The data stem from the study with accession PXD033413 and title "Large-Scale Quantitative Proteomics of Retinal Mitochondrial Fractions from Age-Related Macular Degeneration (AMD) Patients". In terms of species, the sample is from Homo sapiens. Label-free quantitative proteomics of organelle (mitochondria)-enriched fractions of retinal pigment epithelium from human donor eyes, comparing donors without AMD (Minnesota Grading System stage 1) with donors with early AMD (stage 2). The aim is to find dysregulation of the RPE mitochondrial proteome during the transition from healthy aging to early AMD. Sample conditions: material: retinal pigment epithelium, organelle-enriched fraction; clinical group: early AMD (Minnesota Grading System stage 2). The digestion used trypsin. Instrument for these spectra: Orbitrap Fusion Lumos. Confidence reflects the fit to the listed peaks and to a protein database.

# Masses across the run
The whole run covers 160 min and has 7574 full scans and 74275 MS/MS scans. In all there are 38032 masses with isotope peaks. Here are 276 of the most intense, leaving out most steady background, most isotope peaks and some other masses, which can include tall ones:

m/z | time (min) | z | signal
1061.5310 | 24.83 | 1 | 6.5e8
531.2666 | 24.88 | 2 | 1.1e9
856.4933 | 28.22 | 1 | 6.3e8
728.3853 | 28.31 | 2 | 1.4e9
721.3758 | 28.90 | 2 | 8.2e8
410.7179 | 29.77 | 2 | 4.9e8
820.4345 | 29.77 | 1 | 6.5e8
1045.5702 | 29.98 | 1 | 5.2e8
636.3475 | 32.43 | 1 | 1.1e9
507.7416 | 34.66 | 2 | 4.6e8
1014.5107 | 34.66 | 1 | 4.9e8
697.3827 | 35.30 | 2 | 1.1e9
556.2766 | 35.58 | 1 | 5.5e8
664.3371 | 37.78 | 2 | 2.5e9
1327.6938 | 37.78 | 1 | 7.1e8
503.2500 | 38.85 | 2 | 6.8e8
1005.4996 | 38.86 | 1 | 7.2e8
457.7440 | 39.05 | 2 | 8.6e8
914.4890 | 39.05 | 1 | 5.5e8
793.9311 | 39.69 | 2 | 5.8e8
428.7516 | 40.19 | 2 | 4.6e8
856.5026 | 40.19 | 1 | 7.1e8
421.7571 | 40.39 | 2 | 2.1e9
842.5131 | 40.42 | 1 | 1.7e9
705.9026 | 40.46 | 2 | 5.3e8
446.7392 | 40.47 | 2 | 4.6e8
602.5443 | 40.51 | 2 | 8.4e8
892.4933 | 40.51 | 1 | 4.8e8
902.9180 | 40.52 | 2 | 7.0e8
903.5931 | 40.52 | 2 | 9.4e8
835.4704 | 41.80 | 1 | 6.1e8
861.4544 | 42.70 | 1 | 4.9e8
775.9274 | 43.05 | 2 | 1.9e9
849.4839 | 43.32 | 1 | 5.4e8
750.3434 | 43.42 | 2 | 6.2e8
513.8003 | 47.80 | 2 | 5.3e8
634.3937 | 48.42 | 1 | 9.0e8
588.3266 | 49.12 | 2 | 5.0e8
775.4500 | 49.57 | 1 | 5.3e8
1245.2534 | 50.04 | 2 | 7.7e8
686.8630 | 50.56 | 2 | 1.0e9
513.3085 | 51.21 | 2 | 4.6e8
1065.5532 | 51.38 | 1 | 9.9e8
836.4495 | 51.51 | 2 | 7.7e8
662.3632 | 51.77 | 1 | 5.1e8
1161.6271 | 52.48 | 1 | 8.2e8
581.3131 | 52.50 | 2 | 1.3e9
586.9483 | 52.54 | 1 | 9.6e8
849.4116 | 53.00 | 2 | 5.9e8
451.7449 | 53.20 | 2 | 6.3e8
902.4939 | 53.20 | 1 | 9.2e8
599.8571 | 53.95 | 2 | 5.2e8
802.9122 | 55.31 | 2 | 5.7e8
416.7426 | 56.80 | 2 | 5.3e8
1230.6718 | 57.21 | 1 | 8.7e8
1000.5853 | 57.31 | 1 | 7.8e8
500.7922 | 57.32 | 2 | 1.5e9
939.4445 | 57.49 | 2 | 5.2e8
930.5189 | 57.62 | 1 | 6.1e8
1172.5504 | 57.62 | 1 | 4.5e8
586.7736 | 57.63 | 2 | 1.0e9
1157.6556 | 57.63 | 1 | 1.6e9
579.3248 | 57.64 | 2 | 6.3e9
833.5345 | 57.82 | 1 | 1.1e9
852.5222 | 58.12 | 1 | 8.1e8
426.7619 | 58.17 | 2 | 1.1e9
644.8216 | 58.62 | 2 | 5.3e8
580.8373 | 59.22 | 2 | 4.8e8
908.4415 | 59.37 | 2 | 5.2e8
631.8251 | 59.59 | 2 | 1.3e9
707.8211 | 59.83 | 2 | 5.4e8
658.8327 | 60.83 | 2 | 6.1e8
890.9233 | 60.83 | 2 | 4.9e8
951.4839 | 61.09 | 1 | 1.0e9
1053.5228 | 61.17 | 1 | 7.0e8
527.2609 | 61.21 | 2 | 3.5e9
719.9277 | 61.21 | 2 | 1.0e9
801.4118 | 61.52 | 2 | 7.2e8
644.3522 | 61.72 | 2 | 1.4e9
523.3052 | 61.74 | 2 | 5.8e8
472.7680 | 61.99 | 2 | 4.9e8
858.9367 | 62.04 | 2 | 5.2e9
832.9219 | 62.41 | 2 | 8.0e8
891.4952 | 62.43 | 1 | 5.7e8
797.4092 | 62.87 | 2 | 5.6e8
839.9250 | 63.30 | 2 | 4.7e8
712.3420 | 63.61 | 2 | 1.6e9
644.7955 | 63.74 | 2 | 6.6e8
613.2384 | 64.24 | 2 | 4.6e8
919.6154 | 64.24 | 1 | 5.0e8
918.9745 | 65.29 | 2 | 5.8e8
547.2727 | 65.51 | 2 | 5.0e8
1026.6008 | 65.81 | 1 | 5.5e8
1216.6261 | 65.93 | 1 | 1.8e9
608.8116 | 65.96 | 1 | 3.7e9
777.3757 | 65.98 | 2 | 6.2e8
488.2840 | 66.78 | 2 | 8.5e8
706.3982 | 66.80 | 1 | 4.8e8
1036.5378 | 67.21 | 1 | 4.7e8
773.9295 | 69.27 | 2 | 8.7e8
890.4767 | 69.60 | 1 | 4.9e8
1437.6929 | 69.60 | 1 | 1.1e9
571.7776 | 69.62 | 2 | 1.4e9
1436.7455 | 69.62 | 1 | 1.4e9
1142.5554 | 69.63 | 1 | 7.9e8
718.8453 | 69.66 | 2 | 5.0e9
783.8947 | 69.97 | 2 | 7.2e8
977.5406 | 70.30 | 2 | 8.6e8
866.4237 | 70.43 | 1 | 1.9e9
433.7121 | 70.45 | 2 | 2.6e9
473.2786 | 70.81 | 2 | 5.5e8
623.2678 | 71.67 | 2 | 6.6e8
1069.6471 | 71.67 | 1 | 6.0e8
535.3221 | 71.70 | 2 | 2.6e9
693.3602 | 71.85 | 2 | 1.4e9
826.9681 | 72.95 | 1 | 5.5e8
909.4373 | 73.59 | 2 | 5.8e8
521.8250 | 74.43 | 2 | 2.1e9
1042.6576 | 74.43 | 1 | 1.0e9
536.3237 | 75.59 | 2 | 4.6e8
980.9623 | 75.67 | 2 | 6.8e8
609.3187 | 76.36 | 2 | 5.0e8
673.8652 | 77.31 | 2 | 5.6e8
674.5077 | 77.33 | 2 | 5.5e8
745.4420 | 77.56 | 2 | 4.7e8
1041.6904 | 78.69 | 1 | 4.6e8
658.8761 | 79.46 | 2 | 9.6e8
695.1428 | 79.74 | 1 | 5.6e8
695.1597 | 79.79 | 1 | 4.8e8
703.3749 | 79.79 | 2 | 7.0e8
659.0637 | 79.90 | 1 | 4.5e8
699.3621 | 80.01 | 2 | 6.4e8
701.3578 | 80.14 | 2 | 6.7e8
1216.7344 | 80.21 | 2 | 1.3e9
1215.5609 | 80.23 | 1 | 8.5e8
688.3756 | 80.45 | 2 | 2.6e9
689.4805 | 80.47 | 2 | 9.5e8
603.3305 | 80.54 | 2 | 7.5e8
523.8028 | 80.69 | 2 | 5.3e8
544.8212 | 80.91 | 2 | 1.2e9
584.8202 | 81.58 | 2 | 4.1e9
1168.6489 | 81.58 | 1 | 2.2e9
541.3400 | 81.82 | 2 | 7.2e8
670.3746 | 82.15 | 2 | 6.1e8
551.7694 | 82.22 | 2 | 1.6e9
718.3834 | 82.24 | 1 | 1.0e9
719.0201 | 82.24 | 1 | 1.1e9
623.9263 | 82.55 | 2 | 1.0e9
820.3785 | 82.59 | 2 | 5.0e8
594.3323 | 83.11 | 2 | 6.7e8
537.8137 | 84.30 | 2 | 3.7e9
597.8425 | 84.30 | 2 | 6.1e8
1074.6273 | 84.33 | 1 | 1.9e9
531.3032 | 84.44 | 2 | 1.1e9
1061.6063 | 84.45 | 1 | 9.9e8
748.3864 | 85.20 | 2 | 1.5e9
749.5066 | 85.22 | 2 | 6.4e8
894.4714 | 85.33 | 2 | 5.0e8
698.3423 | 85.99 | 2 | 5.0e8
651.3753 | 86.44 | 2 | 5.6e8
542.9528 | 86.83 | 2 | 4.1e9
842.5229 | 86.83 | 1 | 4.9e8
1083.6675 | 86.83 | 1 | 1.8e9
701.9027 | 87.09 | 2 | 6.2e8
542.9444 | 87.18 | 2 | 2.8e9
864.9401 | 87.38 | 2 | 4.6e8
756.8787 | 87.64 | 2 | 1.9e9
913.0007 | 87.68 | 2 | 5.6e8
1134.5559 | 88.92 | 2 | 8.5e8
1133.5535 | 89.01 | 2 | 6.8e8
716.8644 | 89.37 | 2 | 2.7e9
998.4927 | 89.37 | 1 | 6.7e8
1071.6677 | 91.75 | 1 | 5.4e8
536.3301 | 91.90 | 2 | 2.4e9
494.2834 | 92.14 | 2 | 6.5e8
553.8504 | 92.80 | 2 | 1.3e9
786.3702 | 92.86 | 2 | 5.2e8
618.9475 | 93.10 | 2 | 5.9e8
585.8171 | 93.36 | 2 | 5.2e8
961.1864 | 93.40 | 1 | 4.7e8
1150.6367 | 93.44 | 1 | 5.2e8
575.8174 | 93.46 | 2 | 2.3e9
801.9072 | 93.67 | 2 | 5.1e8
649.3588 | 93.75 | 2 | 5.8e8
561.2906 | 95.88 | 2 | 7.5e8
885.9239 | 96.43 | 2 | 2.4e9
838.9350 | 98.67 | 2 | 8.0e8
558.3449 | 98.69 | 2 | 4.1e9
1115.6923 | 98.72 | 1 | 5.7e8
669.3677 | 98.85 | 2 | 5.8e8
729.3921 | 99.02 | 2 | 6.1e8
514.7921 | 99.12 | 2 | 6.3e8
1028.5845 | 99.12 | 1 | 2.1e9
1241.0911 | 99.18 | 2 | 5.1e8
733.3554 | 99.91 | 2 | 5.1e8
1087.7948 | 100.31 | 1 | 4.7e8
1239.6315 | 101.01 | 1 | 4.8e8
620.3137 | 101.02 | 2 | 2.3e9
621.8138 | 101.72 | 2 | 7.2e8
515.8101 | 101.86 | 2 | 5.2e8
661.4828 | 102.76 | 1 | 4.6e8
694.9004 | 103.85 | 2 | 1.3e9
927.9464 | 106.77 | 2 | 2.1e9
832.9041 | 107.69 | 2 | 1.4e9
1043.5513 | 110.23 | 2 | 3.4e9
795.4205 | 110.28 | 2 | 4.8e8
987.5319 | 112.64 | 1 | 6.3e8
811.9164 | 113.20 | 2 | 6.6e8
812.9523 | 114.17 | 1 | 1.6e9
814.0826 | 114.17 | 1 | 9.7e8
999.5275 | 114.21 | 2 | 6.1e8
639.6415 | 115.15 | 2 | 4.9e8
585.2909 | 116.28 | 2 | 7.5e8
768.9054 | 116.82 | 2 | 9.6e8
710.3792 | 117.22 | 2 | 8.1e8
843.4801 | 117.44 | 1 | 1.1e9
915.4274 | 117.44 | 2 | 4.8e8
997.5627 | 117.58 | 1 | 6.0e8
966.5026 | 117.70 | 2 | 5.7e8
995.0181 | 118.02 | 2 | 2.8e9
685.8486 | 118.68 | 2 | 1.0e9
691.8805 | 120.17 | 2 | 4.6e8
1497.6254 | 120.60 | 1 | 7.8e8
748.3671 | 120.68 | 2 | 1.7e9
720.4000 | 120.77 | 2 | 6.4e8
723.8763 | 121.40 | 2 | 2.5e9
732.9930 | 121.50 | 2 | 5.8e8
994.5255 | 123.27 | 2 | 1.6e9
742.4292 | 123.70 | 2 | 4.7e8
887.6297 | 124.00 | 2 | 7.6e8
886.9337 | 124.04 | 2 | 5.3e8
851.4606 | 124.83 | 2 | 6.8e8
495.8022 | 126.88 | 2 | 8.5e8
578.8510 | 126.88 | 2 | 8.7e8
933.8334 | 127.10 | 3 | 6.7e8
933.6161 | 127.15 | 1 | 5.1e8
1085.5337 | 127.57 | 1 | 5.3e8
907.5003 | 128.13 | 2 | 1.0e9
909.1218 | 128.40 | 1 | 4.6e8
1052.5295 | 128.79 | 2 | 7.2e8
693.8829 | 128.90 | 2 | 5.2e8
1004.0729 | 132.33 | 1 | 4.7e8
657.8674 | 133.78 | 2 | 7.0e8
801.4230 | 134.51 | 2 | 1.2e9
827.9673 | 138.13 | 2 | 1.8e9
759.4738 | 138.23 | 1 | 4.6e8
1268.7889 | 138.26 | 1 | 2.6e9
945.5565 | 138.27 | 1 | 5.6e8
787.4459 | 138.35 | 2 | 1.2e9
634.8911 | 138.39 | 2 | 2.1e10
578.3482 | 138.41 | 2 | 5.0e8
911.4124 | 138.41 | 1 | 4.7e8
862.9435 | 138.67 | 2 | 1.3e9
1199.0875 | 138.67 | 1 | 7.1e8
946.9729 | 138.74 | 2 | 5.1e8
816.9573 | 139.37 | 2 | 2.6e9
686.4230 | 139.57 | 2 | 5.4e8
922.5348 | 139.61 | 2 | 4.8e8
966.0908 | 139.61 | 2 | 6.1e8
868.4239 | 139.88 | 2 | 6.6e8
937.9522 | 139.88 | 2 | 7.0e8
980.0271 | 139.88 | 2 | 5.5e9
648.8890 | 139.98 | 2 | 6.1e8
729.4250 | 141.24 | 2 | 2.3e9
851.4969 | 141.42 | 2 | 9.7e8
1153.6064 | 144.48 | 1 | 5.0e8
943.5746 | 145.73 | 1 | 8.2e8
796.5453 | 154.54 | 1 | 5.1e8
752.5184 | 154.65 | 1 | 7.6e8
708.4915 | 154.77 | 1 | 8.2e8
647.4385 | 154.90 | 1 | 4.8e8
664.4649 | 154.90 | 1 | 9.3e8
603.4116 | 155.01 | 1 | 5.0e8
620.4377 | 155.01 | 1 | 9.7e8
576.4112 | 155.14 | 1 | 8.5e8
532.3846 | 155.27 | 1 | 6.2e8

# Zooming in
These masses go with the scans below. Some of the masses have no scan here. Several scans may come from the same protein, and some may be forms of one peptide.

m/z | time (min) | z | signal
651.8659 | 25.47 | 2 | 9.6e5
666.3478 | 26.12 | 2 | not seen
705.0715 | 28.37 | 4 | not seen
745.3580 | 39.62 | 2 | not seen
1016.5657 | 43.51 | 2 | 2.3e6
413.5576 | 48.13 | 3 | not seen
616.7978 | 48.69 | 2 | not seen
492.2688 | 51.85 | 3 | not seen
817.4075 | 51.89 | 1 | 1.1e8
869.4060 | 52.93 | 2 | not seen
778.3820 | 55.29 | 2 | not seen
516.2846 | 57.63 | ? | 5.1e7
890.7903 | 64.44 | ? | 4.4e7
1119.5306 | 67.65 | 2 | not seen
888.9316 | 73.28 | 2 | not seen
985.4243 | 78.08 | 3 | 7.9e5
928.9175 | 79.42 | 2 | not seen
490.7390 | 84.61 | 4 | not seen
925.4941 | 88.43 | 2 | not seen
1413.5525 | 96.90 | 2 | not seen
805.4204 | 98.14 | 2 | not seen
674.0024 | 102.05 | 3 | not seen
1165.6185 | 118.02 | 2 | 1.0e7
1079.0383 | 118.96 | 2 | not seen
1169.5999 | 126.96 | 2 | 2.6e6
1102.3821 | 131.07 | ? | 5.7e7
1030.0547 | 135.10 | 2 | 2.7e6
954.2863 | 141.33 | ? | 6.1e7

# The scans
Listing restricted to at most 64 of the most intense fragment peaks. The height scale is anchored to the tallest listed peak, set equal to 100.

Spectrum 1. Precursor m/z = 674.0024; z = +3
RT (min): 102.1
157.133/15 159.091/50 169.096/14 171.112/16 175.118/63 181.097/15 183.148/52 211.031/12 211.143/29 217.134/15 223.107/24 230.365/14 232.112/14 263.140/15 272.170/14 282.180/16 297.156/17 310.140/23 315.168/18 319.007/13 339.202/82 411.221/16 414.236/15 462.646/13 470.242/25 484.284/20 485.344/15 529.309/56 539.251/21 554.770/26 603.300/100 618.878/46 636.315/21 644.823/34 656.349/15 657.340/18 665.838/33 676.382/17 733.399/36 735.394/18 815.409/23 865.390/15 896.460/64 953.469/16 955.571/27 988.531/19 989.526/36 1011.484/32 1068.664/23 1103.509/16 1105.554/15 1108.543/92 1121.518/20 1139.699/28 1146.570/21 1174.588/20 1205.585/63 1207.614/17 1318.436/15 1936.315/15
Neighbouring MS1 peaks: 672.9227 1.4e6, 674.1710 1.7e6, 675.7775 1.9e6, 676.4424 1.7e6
Interpreted peaks: {"529.309": "y4", "676.382": "y5 +F", "733.399": "y6 +G", "896.460": "y7 +Y", "1011.484": "y8 +D", "1108.543": "y9 +P", "554.770": "y9²⁺", "1205.585": "y10 +P", "603.300": "y10²⁺", "211.143": "b2 +PL", "339.202": "b3 +Q", "470.242": "b4 +M", "815.409": "b7 +PTF", "953.469": "y16-NH3²⁺", "183.148": "a2", "310.140": "int. PPD"}
Possible sequences:
#1 PLQMPTFPPDYGFPERK (confident)

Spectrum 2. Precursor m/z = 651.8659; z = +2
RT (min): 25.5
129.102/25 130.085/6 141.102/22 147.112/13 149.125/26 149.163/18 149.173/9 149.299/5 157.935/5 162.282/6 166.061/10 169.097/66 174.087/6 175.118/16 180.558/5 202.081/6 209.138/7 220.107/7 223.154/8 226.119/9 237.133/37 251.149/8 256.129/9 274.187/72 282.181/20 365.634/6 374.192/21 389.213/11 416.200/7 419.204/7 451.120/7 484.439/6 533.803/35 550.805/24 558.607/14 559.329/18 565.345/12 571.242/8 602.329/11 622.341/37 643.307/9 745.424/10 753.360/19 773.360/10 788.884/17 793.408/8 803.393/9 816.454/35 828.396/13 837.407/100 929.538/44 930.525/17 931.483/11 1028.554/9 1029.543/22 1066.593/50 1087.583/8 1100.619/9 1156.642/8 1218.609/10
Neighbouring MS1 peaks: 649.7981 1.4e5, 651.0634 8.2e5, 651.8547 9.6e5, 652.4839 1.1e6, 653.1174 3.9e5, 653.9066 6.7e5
Interpreted peaks: {"175.118": "y1 +R", "274.187": "y2 +V", "389.213": "y3 +D", "745.424": "y6 +LKD", "816.454": "y7 +A", "929.538": "y8 +L", "1066.593": "y9 +H", "533.803": "y9²⁺", "602.329": "y10²⁺ +H", "237.133": "b2 +VH", "374.192": "b3 +H", "1029.543": "b9", "209.138": "a2"}
Possible sequences:
#1 VHHLALKDDVR (confident)

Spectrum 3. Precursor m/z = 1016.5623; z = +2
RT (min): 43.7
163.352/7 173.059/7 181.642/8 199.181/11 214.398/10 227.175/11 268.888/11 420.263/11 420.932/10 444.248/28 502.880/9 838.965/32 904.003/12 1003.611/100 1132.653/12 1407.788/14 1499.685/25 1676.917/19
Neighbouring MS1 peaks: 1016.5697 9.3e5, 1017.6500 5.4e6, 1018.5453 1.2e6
Interpreted peaks: {"1003.611": "y9", "1132.653": "y10 +E", "1407.788": "y12 +FQ", "1676.917": "y15 +PTA", "838.965": "y15²⁺", "227.175": "b2 +IL", "199.181": "a2", "420.263": "int. PPPK"}
Possible sequences:
#1 ILEPTAFQEPPPKPSRPK (probable)

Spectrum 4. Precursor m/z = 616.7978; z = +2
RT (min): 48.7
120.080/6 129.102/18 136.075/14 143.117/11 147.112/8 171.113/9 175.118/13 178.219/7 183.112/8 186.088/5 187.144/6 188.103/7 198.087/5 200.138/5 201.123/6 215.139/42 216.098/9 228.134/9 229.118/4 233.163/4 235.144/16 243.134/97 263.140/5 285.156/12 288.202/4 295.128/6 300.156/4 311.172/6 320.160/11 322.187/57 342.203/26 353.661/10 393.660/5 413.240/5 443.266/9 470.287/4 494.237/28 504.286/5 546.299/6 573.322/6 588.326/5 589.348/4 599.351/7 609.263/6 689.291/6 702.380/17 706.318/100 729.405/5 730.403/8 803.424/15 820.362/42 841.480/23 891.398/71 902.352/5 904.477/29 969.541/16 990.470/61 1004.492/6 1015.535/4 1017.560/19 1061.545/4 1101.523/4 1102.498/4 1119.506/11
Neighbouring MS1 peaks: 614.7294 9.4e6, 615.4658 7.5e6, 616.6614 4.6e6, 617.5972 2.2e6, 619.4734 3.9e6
Interpreted peaks: {"175.118": "y1 +R", "322.187": "y2 +F", "494.237": "y4 +GD", "609.263": "y5 +D", "706.318": "y6 +P", "353.661": "y6²⁺", "820.362": "y7 +N", "891.398": "y8 +A", "990.470": "y9 +V", "1119.506": "y10 +E", "243.134": "b2 +IE", "342.203": "b3 +V", "413.240": "b4 +A", "689.291": "y6-NH3", "215.139": "a2", "143.117": "int. VA-CO", "171.113": "int. VA", "186.088": "int. AN", "201.123": "int. EV-CO", "229.118": "int. EV", "285.156": "int. VAN", "300.156": "int. EVA", "120.080": "imm. F"}
Possible sequences:
#1 IEVANPDGDFR (confident)
Another precursor seems to contribute: NTLTTGVEEIR (2+), giving b2 216.098, y2 288.202, y6 702.380, y7 803.424, y8 904.477, y9 1017.560

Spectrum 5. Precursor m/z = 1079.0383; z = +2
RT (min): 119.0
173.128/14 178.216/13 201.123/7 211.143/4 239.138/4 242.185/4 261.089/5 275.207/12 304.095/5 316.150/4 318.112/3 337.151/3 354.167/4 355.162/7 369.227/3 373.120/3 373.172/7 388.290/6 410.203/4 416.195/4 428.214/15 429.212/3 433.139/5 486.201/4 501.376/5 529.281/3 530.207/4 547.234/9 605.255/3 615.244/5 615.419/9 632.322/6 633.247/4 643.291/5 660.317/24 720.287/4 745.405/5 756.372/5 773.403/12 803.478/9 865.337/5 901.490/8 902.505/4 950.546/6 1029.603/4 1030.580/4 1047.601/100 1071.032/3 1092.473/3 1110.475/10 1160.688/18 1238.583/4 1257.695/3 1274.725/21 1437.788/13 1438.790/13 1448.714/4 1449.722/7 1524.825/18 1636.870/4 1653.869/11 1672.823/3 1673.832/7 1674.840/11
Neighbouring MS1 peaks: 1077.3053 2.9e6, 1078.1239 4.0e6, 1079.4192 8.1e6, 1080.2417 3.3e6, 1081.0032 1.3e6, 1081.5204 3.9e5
Interpreted peaks: {"275.207": "y2 +KK", "388.290": "y3 +I", "501.376": "y4 +I", "615.419": "y5 +N", "803.478": "y7 +GM", "950.546": "y8 +F", "1047.601": "y9 +P", "1160.688": "y10 +L", "1274.725": "y11 +N", "1437.788": "y12 +Y", "1524.825": "y13 +S", "1653.869": "y14 +E", "201.123": "b2 +SL", "316.150": "b3 +D", "373.172": "b4 +G", "633.247": "b6 +ME", "720.287": "b7 +S", "1110.475": "b10 +YNL", "1030.580": "y9-NH3", "1257.695": "y11-NH3", "355.162": "b4-H2O", "486.201": "b5-H2O", "615.244": "b6-H2O", "865.337": "b8-H2O", "1092.473": "b10-H2O", "173.128": "a2", "605.255": "a6", "211.143": "int. LP", "242.185": "int. IK", "261.089": "int. ME", "304.095": "int. DGM", "318.112": "int. GME", "416.195": "int. GMNI", "433.139": "int. DGME", "547.234": "int. PFGMN", "660.317": "int. PFGMNI", "1438.790": "y12 iso1"}
Possible sequences:
#1 SLDGMESYNLPFGMNIIKK (confident)

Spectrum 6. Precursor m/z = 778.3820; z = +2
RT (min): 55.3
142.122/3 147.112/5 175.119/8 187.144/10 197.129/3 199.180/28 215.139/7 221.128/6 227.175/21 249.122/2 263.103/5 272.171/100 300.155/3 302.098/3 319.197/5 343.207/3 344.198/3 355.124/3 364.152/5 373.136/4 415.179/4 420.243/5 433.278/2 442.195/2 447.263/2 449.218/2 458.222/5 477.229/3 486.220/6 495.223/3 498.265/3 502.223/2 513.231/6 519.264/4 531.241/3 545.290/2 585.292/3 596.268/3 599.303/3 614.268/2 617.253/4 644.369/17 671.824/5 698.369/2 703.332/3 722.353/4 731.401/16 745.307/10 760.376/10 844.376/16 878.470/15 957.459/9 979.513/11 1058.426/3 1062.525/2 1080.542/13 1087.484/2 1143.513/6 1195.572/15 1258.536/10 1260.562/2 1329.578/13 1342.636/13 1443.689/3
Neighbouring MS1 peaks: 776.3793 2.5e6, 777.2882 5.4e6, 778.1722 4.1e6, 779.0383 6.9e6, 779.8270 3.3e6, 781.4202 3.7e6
Interpreted peaks: {"175.119": "y1 +R", "272.171": "y2 +P", "502.223": "y4 +DD", "617.253": "y5 +D", "745.307": "y6 +Q", "844.376": "y7 +V", "957.459": "y8 +I", "1143.513": "y10 +GE", "1258.536": "y11 +N[+0.9840]", "1329.578": "y12 +A", "227.175": "b2 +IL", "599.303": "b6", "199.180": "a2", "300.155": "int. LAN[+0.9840]", "302.098": "int. N[+0.9840]GE", "373.136": "int. AN[+0.9840]GE", "415.179": "int. N[+0.9840]GEI"}
Possible sequences:
#1 ILAN[+0.9840]GEIVQDDDPR (confident)

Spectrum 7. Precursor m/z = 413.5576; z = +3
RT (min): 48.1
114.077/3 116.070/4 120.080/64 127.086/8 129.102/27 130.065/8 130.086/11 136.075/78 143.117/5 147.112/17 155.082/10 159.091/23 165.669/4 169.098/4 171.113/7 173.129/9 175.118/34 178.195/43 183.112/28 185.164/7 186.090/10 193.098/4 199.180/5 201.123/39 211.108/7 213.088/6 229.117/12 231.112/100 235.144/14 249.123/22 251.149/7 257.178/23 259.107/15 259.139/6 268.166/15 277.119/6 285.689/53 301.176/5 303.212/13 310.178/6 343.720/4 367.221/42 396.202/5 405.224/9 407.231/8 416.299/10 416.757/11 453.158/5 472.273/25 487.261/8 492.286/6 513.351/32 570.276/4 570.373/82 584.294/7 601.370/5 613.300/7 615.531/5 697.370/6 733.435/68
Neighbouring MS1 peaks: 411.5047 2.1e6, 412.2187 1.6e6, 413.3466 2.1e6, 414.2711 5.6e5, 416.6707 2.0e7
Interpreted peaks: no ion series assigned
Possible sequences: unidentified

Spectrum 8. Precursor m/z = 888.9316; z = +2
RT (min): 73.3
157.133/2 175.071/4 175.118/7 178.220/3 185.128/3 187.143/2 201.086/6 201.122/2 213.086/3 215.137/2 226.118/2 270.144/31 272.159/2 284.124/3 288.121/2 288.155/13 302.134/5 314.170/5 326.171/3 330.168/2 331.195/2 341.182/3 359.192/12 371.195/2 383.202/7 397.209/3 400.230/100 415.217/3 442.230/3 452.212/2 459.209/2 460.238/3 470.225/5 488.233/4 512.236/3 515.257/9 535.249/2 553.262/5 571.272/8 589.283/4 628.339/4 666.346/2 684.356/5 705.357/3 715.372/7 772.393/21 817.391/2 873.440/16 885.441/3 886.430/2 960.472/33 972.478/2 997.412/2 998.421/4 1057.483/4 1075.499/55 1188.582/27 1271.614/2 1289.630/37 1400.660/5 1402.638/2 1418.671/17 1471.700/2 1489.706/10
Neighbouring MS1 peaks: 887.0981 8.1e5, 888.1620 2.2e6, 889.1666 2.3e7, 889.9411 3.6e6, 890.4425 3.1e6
Interpreted peaks: {"175.118": "y1 +R", "400.230": "y3 +PQ", "515.257": "y4 +D", "628.339": "y5 +L", "715.372": "y6 +S", "772.393": "y7 +G", "873.440": "y8 +T", "960.472": "y9 +S", "1075.499": "y10 +D", "1188.582": "y11 +L", "1289.630": "y12 +T", "1418.671": "y13 +E", "1489.706": "y14 +A", "175.071": "b2 +SS", "288.155": "b3 +L", "359.192": "b4 +A", "488.233": "b5 +E", "589.283": "b6 +T", "817.391": "b8 +LD", "383.202": "y3-NH3", "1057.483": "y10-H2O", "1271.614": "y12-H2O", "1400.660": "y13-H2O", "1471.700": "y14-H2O", "270.144": "b3-H2O", "341.182": "b4-H2O", "470.225": "b5-H2O", "571.272": "b6-H2O", "684.356": "b7-H2O", "331.195": "a4", "460.238": "a5", "157.133": "int. LA-CO", "185.128": "int. LA", "187.143": "int. TL-CO", "201.086": "int. AE", "201.122": "int. SL", "213.086": "int. DP", "215.137": "int. TL", "226.118": "int. PQ", "272.159": "int. SLA", "284.124": "int. AET-H2O", "302.134": "int. AET", "314.170": "int. LAE", "326.171": "int. LDP", "415.217": "int. LAET", "459.209": "int. ETLD"}
Possible sequences:
#1 SSLAETLDSTGSLDPQR (confident)

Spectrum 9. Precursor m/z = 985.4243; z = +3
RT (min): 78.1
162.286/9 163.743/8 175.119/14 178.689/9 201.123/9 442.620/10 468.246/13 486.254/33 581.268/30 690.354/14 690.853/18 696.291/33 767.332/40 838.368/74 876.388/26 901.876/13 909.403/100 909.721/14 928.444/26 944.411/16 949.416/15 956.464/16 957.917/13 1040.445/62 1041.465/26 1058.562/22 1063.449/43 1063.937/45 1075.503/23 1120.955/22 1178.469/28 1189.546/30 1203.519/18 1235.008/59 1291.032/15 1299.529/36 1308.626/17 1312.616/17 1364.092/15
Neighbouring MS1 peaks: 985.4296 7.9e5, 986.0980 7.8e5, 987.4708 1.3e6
Interpreted peaks: {"175.119": "y1 +R", "581.268": "y4 +EYN", "696.291": "y5 +D", "767.332": "y6 +A", "838.368": "y7 +A", "909.403": "y8 +A", "1040.445": "y9 +M", "1203.519": "y10 +Y", "1063.449": "y17²⁺", "1120.955": "y18²⁺ +D", "1178.469": "y19²⁺ +D", "1235.008": "y20²⁺ +L", "1299.529": "y21²⁺ +E", "486.254": "b4", "876.388": "b14²⁺", "957.917": "b15²⁺ +Y", "1291.032": "y21-NH3²⁺", "468.246": "b4-H2O", "201.123": "a2"}
Possible sequences:
#1 LDKELDDYREESEEYMAAADEYNR (confident)

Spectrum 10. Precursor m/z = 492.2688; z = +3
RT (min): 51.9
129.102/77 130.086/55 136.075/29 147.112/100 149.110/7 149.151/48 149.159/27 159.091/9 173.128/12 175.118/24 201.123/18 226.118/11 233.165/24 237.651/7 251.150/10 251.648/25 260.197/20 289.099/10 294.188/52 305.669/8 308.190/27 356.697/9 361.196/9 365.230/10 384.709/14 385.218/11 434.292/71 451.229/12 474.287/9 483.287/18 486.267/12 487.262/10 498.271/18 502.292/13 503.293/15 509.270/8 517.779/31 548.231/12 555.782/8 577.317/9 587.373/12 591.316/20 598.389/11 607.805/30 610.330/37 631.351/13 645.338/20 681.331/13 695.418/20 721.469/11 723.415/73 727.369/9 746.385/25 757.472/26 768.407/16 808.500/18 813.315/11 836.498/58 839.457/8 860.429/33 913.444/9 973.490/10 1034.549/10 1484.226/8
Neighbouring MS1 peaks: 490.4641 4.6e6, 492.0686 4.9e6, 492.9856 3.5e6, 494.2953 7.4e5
Interpreted peaks: {"147.112": "y1 +K", "498.271": "y4 +GFF", "645.338": "y5 +F", "746.385": "y6 +T", "860.429": "y7 +N", "487.262": "y8²⁺ +L", "555.782": "y9²⁺ +H", "365.230": "b3 +HKV", "502.292": "b4 +H", "251.648": "b4²⁺", "308.190": "b5²⁺ +L", "1034.549": "b9", "517.779": "b9²⁺", "591.316": "b10²⁺ +F", "129.102": "y1-H2O", "130.086": "y1-NH3", "356.697": "b6-NH3²⁺", "509.270": "b9-NH3²⁺", "486.267": "precursor-H2O³⁺"}
Possible sequences:
#1 HKVHLNTFGFFK (confident)

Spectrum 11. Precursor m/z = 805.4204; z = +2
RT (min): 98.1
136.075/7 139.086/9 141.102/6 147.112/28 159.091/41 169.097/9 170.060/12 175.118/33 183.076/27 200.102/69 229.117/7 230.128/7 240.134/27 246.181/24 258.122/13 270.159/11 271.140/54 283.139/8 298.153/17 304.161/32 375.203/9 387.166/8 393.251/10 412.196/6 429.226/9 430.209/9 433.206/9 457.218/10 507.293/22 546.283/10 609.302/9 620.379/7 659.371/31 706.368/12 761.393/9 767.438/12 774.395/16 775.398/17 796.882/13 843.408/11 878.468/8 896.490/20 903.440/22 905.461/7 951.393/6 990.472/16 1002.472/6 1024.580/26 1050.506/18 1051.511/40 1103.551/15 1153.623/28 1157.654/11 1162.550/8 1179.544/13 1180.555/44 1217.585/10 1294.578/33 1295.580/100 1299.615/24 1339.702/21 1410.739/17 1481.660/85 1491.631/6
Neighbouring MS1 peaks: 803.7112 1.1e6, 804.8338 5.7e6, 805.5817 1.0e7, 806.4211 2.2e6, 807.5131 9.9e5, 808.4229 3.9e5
Interpreted peaks: {"147.112": "y1 +K", "246.181": "y2 +V", "393.251": "y3 +F", "507.293": "y4 +N", "620.379": "y5 +I", "767.438": "y6 +F", "896.490": "y7 +E", "1024.580": "y8 +K", "1153.623": "y9 +E", "1339.702": "y10 +W", "1410.739": "y11 +A", "200.102": "b2 +AQ", "271.140": "b3 +A", "457.218": "b4 +W", "843.408": "b7 +EKE", "990.472": "b8 +F", "1103.551": "b9 +I", "1217.585": "b10 +N", "609.302": "b10²⁺", "878.468": "y7-H2O", "761.393": "y12-NH3²⁺", "183.076": "b2-NH3", "429.226": "a4", "375.203": "int. FIN", "387.166": "int. AWE", "159.091": "imm. W"}
Possible sequences:
#1 AQAWEKEFINFVK (confident)
Another precursor seems to contribute: KWDEFEDILEER (2+), giving y1 175.118, y2 304.161, b3 430.209, y3 433.206, y5 659.371, y6 774.395, y7 903.440, y8 1050.506, y9 1179.544, y10 1294.578

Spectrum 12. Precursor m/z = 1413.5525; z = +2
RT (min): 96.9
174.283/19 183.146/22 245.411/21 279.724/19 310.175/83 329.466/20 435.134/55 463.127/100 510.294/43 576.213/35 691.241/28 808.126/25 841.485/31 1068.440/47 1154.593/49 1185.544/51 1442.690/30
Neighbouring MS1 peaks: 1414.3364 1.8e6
Interpreted peaks: {"310.175": "y2 +YK", "510.294": "y4 +TV", "1185.544": "y10", "1442.690": "y12 +EK", "1068.440": "y18²⁺", "463.127": "b4", "576.213": "b5 +L", "691.241": "b6 +D", "435.134": "a4"}
Possible sequences:
#1 C[+39.9949]DGFLDC[+57.0215]SDESDEKAC[+57.0215]SDELTVYK (unlikely)

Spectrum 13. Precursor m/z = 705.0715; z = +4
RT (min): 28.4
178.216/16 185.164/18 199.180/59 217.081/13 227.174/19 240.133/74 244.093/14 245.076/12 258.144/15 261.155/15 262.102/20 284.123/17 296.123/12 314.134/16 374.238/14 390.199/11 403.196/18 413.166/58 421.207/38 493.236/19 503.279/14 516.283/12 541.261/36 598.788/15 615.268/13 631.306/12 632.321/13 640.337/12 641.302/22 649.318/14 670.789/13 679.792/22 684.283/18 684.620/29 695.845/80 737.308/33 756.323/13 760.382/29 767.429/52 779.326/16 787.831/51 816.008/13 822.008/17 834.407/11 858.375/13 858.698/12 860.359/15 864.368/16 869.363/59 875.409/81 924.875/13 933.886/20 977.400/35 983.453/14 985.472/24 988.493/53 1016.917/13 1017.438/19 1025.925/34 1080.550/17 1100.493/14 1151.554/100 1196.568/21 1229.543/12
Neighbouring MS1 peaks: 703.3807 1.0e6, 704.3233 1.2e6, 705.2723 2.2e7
Interpreted peaks: {"262.102": "y2 +QD", "390.199": "y3 +K", "641.302": "y5 +HN", "756.323": "y6 +D", "985.472": "y8 +TK", "493.236": "y8²⁺", "1100.493": "y9 +D", "1229.543": "y10 +E", "615.268": "y10²⁺", "679.792": "y11²⁺ +E", "737.308": "y12²⁺ +D", "787.831": "y13²⁺ +T", "869.363": "y14²⁺ +Y", "933.886": "y15²⁺ +E", "977.400": "y16²⁺ +S", "1025.925": "y17²⁺ +P", "684.283": "y17³⁺", "864.368": "y22³⁺", "227.174": "b2 +LL", "767.429": "b7", "1080.550": "b10 +PSE", "244.093": "y2-H2O", "245.076": "y2-NH3", "670.789": "y11-H2O²⁺", "779.326": "y13-NH3²⁺", "860.359": "y14-H2O²⁺", "924.875": "y15-H2O²⁺", "1016.917": "y17-H2O²⁺", "199.180": "a2", "217.081": "int. SE", "284.123": "int. PGE", "296.123": "int. EPS-H2O", "314.134": "int. EPS", "413.166": "int. PGEE", "684.620": "y17³⁺ iso1"}
Possible sequences:
#1 LLKPGEEPSEYTDEEDTKDHNKQD (confident)

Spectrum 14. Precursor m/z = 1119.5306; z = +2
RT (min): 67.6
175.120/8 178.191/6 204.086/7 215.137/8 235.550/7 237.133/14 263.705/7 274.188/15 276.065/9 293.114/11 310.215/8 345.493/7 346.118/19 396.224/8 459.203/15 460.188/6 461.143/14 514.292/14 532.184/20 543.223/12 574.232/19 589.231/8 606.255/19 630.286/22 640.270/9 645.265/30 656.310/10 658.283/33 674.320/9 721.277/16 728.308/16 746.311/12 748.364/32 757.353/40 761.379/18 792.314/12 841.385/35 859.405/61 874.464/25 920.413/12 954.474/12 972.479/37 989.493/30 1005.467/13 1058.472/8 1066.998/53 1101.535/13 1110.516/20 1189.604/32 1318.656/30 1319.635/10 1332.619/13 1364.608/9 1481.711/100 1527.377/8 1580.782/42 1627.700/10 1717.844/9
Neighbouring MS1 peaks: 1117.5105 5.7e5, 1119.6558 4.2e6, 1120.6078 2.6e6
Interpreted peaks: {"175.120": "y1 +R", "274.188": "y2 +V", "761.379": "y7", "874.464": "y8 +I", "989.493": "y9 +D", "1189.604": "y11 +TV", "1318.656": "y12 +E", "1481.711": "y13 +Y", "1580.782": "y14 +V", "1717.844": "y15 +H", "1005.467": "y17²⁺ +YE", "658.283": "b5", "757.353": "b6 +V", "920.413": "b7 +Y", "1364.608": "b11", "640.270": "b5-H2O", "630.286": "a5", "1110.516": "precursor-H2O²⁺", "237.133": "int. HV", "293.114": "int. YE"}
Possible sequences:
#1 EVYEHVYETVDISSSPEVR (confident)

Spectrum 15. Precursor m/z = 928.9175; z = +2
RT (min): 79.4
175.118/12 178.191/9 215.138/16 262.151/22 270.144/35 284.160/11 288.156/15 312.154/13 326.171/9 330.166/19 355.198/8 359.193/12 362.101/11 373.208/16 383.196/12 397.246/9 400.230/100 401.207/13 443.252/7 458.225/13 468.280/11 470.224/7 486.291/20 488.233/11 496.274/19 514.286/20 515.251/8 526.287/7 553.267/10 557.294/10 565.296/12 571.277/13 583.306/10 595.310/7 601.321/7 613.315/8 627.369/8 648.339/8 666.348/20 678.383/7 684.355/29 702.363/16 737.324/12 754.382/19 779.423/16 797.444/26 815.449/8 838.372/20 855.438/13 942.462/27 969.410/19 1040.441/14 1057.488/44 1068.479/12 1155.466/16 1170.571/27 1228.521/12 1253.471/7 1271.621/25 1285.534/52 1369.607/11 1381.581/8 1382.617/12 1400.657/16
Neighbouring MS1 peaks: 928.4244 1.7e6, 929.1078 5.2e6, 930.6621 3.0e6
Against scan 8, the neutral mass is about 79.97 Da heavier. The peaks in common include that scan's b3, b4, b5, y1, y3 and y4. Shifted by that mass: scan 8's y9 to 1040.441, y10 to 1155.466, y12 to 1369.607.
Interpreted peaks: {"175.118": "y1 +R", "400.230": "y3 +PQ", "515.251": "y4 +D", "1040.441": "y9", "1155.466": "y10 +D", "1369.607": "y12 +TL", "288.156": "b3 +SSL", "359.193": "b4 +A", "488.233": "b5 +E", "702.363": "b7 +TL", "383.196": "y3-NH3", "754.382": "y7-H3PO4", "855.438": "y8-H3PO4", "942.462": "y9-H3PO4", "1057.488": "y10-H3PO4", "1170.571": "y11-H3PO4", "1271.621": "y12-H3PO4", "1400.657": "y13-H3PO4", "270.144": "b3-H2O", "470.224": "b5-H2O", "571.277": "b6-H2O", "684.355": "b7-H2O", "215.138": "int. TL", "312.154": "int. TLD-H2O", "326.171": "int. LDP", "330.166": "int. TLD"}
Possible sequences:
#1 SSLAETLDSTGS[+79.9663]LDPQR (probable)

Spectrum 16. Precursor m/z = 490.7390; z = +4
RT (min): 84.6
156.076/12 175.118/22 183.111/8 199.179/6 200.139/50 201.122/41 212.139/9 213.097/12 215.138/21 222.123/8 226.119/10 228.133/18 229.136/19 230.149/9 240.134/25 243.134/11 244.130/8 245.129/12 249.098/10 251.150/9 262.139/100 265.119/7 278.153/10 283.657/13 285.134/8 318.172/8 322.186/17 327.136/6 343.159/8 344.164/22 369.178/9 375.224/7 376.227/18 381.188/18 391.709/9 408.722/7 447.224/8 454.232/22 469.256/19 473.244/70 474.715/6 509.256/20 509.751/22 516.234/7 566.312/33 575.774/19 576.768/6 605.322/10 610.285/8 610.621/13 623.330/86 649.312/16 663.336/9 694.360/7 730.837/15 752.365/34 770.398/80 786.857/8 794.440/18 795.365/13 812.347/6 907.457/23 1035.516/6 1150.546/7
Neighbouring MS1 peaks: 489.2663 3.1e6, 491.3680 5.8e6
Interpreted peaks: {"175.118": "y1 +R", "322.186": "y2 +F", "469.256": "y3 +F", "566.312": "y4 +P", "283.657": "y4²⁺", "623.330": "y5 +G", "770.398": "y6 +F", "907.457": "y7 +H", "454.232": "y7²⁺", "1035.516": "y8 +Q", "1150.546": "y9 +D", "575.774": "y9²⁺", "649.312": "y10²⁺ +F", "730.837": "y11²⁺ +Y", "795.365": "y12²⁺ +E", "243.134": "b2 +LE", "663.336": "b5 +KEY", "509.751": "y8-NH3²⁺", "215.138": "a2"}
Possible sequences:
#1 LEKEYFDQHFGPFFR (confident)

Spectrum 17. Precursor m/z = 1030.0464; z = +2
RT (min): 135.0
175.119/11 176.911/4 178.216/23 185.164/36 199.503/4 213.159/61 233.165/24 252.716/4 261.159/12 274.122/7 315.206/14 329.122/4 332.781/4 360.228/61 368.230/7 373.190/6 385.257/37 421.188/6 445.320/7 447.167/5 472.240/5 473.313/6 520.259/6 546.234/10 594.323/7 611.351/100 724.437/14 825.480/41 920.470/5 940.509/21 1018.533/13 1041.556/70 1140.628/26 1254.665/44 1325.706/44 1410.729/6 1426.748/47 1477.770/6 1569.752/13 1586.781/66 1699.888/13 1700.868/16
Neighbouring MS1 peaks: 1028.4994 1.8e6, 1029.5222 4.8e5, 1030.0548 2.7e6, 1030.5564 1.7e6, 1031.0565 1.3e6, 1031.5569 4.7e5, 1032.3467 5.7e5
Interpreted peaks: {"175.119": "y1 +R", "385.257": "y3 +PL", "611.351": "y5 +PE", "724.437": "y6 +I", "825.480": "y7 +T", "940.509": "y8 +D", "1041.556": "y9 +T", "1140.628": "y10 +V", "1254.665": "y11 +N", "1325.706": "y12 +A", "1426.748": "y13 +T", "1586.781": "y14 +C[+57.0215]", "1699.888": "y15 +I", "213.159": "b2 +VL", "360.228": "b3 +F", "473.313": "b4 +I", "1018.533": "b9", "368.230": "y3-NH3", "594.323": "y5-NH3", "1569.752": "y14-NH3", "185.164": "a2", "445.320": "a4", "233.165": "int. LF-CO", "261.159": "int. LF", "274.122": "int. IC[+57.0215]", "421.188": "int. FIC[+57.0215]", "447.167": "int. C[+57.0215]TAN"}
Possible sequences:
#1 VLFIC[+57.0215]TANVTDTIPEPLR (confident)

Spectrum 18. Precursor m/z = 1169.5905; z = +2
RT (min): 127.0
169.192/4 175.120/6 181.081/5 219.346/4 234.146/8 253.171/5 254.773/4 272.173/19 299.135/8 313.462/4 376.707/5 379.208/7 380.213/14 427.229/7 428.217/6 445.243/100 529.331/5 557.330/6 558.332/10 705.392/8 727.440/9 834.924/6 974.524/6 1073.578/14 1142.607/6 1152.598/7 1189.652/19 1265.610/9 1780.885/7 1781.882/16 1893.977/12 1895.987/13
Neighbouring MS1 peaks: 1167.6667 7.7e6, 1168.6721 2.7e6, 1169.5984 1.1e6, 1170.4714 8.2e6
Interpreted peaks: {"234.146": "y2 +SK", "445.243": "y4 +PN", "558.332": "y5 +I", "705.392": "y6 +F", "1265.610": "y11", "1781.882": "y16", "557.330": "b5", "727.440": "b7 +GL", "1073.578": "b10 +C[+57.0215]SV", "1780.885": "b16", "1893.977": "b17 +I", "427.229": "y4-H2O", "428.217": "y4-NH3", "1142.607": "b11-H2O", "299.135": "int. PNS"}
Possible sequences:
#1 KLDSLGLC[+57.0215]SVSC[+57.0215]ALEFIPNSK (probable)

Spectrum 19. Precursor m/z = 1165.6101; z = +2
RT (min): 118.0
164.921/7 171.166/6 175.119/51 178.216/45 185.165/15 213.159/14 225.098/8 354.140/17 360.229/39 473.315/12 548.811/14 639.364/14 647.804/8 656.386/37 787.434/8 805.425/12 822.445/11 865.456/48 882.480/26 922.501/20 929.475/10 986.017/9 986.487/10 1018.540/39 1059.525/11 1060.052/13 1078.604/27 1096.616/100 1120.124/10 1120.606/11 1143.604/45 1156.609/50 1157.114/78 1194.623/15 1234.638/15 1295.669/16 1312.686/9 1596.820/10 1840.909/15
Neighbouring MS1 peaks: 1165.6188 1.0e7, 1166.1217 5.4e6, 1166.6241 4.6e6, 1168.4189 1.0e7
Compared with scan 17, the neutral mass is about 271.13 Da heavier. The peaks in common include scan 17's b2, b3, b4, b9 and y1. Shifted by that mass: scan 17's y3 to 656.386 (y5 here), y5 to 882.480 (y7 here), y7 to 1096.616 (y9 here), y9 to 1312.686 (y11 here), y12 to 1596.820 (y14 here).
Interpreted peaks: {"175.119": "y1 +R", "656.386": "y5", "882.480": "y7 +PE", "1096.616": "y9 +TI", "1312.686": "y11 +TD", "1596.820": "y14 +ANV", "929.475": "y16²⁺ +C[+57.0215]T", "986.017": "y17²⁺ +I", "1059.525": "y18²⁺ +F", "213.159": "b2 +VL", "360.229": "b3 +F", "473.315": "b4 +I", "805.425": "b7 +C[+57.0215]TA", "1018.540": "b9 +NV", "1234.638": "b11 +TD", "639.364": "y5-NH3", "865.456": "y7-NH3", "1078.604": "y9-H2O", "1194.623": "y10-NH3", "1295.669": "y11-NH3", "1840.909": "y16-NH3", "185.165": "a2", "1156.609": "precursor-H2O²⁺", "1157.114": "precursor-NH3²⁺"}
Possible sequences:
#1 VLFIC[+57.0215]TANVTDTIPEPLRDR (confident)

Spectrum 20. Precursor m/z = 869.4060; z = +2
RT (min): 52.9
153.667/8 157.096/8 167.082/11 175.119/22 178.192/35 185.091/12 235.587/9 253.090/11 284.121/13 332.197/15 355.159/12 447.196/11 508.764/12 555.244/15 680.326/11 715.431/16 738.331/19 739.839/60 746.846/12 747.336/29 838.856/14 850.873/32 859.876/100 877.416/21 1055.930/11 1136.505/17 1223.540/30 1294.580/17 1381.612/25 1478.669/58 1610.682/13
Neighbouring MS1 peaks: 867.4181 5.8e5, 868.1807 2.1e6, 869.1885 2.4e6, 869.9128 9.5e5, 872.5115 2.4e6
Interpreted peaks: {"175.119": "y1 +R", "877.416": "y6", "1136.505": "y8 +C[+57.0215]V", "1223.540": "y9 +S", "1294.580": "y10 +A", "1381.612": "y11 +S", "1478.669": "y12 +P", "739.839": "y12²⁺"}
Possible sequences:
#1 KMPSASC[+57.0215]VYNVYYR (confident)

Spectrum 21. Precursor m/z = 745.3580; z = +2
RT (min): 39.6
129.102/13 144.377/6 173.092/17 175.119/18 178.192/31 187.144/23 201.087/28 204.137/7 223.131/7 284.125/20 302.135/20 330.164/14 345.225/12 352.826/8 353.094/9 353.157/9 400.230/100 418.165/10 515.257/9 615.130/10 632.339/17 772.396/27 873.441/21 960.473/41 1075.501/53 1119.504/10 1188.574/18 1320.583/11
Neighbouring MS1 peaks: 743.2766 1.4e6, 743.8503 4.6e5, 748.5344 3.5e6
Relative to scan 8, this peptide measures about 287.15 Da lighter. The peaks in common include that scan's y1, y3, y4, y7, y8, y9, y10 and y11. Shifted by that mass: scan 8's b5 to 201.087 (b2 here), b6 to 302.135 (b3 here).
Interpreted peaks: {"175.119": "y1 +R", "400.230": "y3 +PQ", "515.257": "y4 +D", "772.396": "y7 +GSL", "873.441": "y8 +T", "960.473": "y9 +S", "1075.501": "y10 +D", "1188.574": "y11 +L", "201.087": "b2 +AE", "302.135": "b3 +T", "284.125": "b3-H2O", "173.092": "a2", "330.164": "int. TLD"}
Possible sequences:
#1 AETLDSTGSLDPQR (confident)

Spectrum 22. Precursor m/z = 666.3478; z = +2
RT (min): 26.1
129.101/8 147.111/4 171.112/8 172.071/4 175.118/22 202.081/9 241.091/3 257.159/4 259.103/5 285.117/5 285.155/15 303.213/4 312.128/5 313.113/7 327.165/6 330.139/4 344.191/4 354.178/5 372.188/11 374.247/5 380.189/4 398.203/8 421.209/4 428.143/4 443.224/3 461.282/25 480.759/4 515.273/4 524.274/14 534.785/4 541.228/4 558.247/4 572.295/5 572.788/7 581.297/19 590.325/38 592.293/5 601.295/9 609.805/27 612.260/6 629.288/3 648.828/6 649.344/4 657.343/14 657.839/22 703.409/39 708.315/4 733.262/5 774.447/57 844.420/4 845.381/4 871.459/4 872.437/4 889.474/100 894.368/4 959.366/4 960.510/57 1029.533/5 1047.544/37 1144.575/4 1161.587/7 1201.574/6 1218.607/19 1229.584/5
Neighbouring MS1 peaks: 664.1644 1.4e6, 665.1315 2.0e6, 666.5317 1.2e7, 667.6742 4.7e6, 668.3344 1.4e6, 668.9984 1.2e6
Interpreted peaks: {"175.118": "y1 +R", "303.213": "y2 +K", "374.247": "y3 +A", "461.282": "y4 +S", "590.325": "y5 +E", "703.409": "y6 +L", "774.447": "y7 +A", "889.474": "y8 +D", "960.510": "y9 +A", "480.759": "y9²⁺", "1047.544": "y10 +S", "524.274": "y10²⁺", "1161.587": "y11 +N", "581.297": "y11²⁺", "1218.607": "y12 +G", "609.805": "y12²⁺", "171.112": "b2 +LG", "285.155": "b3 +N", "372.188": "b4 +S", "443.224": "b5 +A", "558.247": "b6 +D", "629.288": "b7 +A", "871.459": "y8-H2O", "872.437": "y8-NH3", "1029.533": "y10-H2O", "515.273": "y10-H2O²⁺", "572.295": "y11-H2O²⁺", "572.788": "y11-NH3²⁺", "1201.574": "y12-NH3", "601.295": "y12-NH3²⁺", "354.178": "b4-H2O", "541.228": "b6-NH3", "612.260": "b7-NH3", "257.159": "a3", "344.191": "a4", "657.343": "precursor-H2O²⁺", "657.839": "precursor-NH3²⁺", "172.071": "int. GN", "202.081": "int. NS", "241.091": "int. GNS-H2O", "259.103": "int. GNS", "330.139": "int. GNSA"}
Possible sequences:
#1 LGNSADALESAKR (confident)

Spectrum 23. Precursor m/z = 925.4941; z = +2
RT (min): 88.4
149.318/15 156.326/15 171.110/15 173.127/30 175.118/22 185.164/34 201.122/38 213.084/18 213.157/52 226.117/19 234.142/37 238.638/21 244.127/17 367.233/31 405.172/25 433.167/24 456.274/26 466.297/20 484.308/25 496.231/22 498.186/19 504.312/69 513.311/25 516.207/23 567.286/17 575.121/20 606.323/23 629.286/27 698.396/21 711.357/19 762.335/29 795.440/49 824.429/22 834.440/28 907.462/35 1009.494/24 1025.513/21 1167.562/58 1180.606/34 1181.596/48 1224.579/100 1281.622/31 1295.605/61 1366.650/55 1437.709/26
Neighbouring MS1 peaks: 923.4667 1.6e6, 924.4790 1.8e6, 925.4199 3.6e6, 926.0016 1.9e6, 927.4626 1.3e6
Interpreted peaks: {"234.142": "y2 +SK", "606.323": "y5 +MQL", "824.429": "y7 +FA", "1009.494": "y9 +GQ", "1167.562": "y11 +GT", "1224.579": "y12 +G", "1295.605": "y13 +A", "1366.650": "y14 +A", "1437.709": "y15 +A", "213.157": "b2 +VL", "484.308": "b5 +VTA", "466.297": "b5-H2O", "185.164": "a2", "226.117": "int. TAA-H2O", "244.127": "int. TAA"}
Possible sequences:
#1 VLVTAAAGGTGQFAMQLSK (probable)

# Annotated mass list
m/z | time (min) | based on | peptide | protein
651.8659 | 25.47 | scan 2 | VHHLALKDDVR | GPR107
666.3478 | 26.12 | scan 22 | LGNSADALESAKR | PEX11B
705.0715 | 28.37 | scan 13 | LLKPGEEPSEYTDEEDTKDHNKQD | PGRMC2
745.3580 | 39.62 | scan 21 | AETLDSTGSLDPQR | SLC23A2
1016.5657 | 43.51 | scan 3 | ILEPTAFQEPPPKPSRPK | PTK2B
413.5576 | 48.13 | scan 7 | not assigned | -
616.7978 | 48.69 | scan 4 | IEVANPDGDFR | SORL1
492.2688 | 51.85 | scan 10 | HKVHLNTFGFFK | GPR107
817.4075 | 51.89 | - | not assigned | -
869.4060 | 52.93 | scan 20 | KMPSASC[+57.0215]VYNVYYR | SORL1
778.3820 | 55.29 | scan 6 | ILAN[+0.9840]GEIVQDDDPR | FAM241B
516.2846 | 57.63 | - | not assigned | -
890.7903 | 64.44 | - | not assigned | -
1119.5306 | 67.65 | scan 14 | EVYEHVYETVDISSSPEVR | LIN7C
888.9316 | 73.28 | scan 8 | SSLAETLDSTGSLDPQR | SLC23A2
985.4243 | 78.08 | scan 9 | LDKELDDYREESEEYMAAADEYNR | OCLN
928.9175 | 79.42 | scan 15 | SSLAETLDSTGS[+79.9663]LDPQR | SLC23A2
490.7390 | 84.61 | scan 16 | LEKEYFDQHFGPFFR | NPC1
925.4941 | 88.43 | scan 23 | VLVTAAAGGTGQFAMQLSK | PTGR3
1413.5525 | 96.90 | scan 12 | C[+39.9949]DGFLDC[+57.0215]SDESDEKAC[+57.0215]SDELTVYK (only a guess) | SORL1, if the peptide is right
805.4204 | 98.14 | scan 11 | AQAWEKEFINFVK | NPC1
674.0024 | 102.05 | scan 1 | PLQMPTFPPDYGFPERK | NDUFB7
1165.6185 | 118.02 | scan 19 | VLFIC[+57.0215]TANVTDTIPEPLRDR | LONP1
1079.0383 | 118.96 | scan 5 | SLDGMESYNLPFGMNIIKK | SLC23A2
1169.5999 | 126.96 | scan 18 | KLDSLGLC[+57.0215]SVSC[+57.0215]ALEFIPNSK | TACO1
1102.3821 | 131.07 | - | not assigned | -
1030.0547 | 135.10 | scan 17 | VLFIC[+57.0215]TANVTDTIPEPLR | LONP1
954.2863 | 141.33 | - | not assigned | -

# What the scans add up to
- Scans 2 and 10: 2 peptides of Protein GPR107 (GPR107, Q5VW38). These scans cover residues 41-63 of its 600 residues.
- Scans 4 and 20: 2 peptides of Sortilin-related receptor (SORL1, Q92673). These scans cover residues 856-866 and 1580-1593 of its 2214 residues. Scan 12 may belong here too.
- Scans 5, 8, 15 and 21: 3 peptides of Solute carrier family 23 member 2 (SLC23A2, Q9UGH3). These scans cover residues 70-86 and 594-612 of its 650 residues.
- Scans 11 and 16: 2 peptides of NPC intracellular cholesterol transporter 1 (NPC1, O15118). These scans cover residues 390-404 and 580-592 of its 1278 residues.
- Scans 17 and 19: 2 peptides of Lon protease homolog, mitochondrial (LONP1, P36776). These scans cover residues 633-652 of its 959 residues.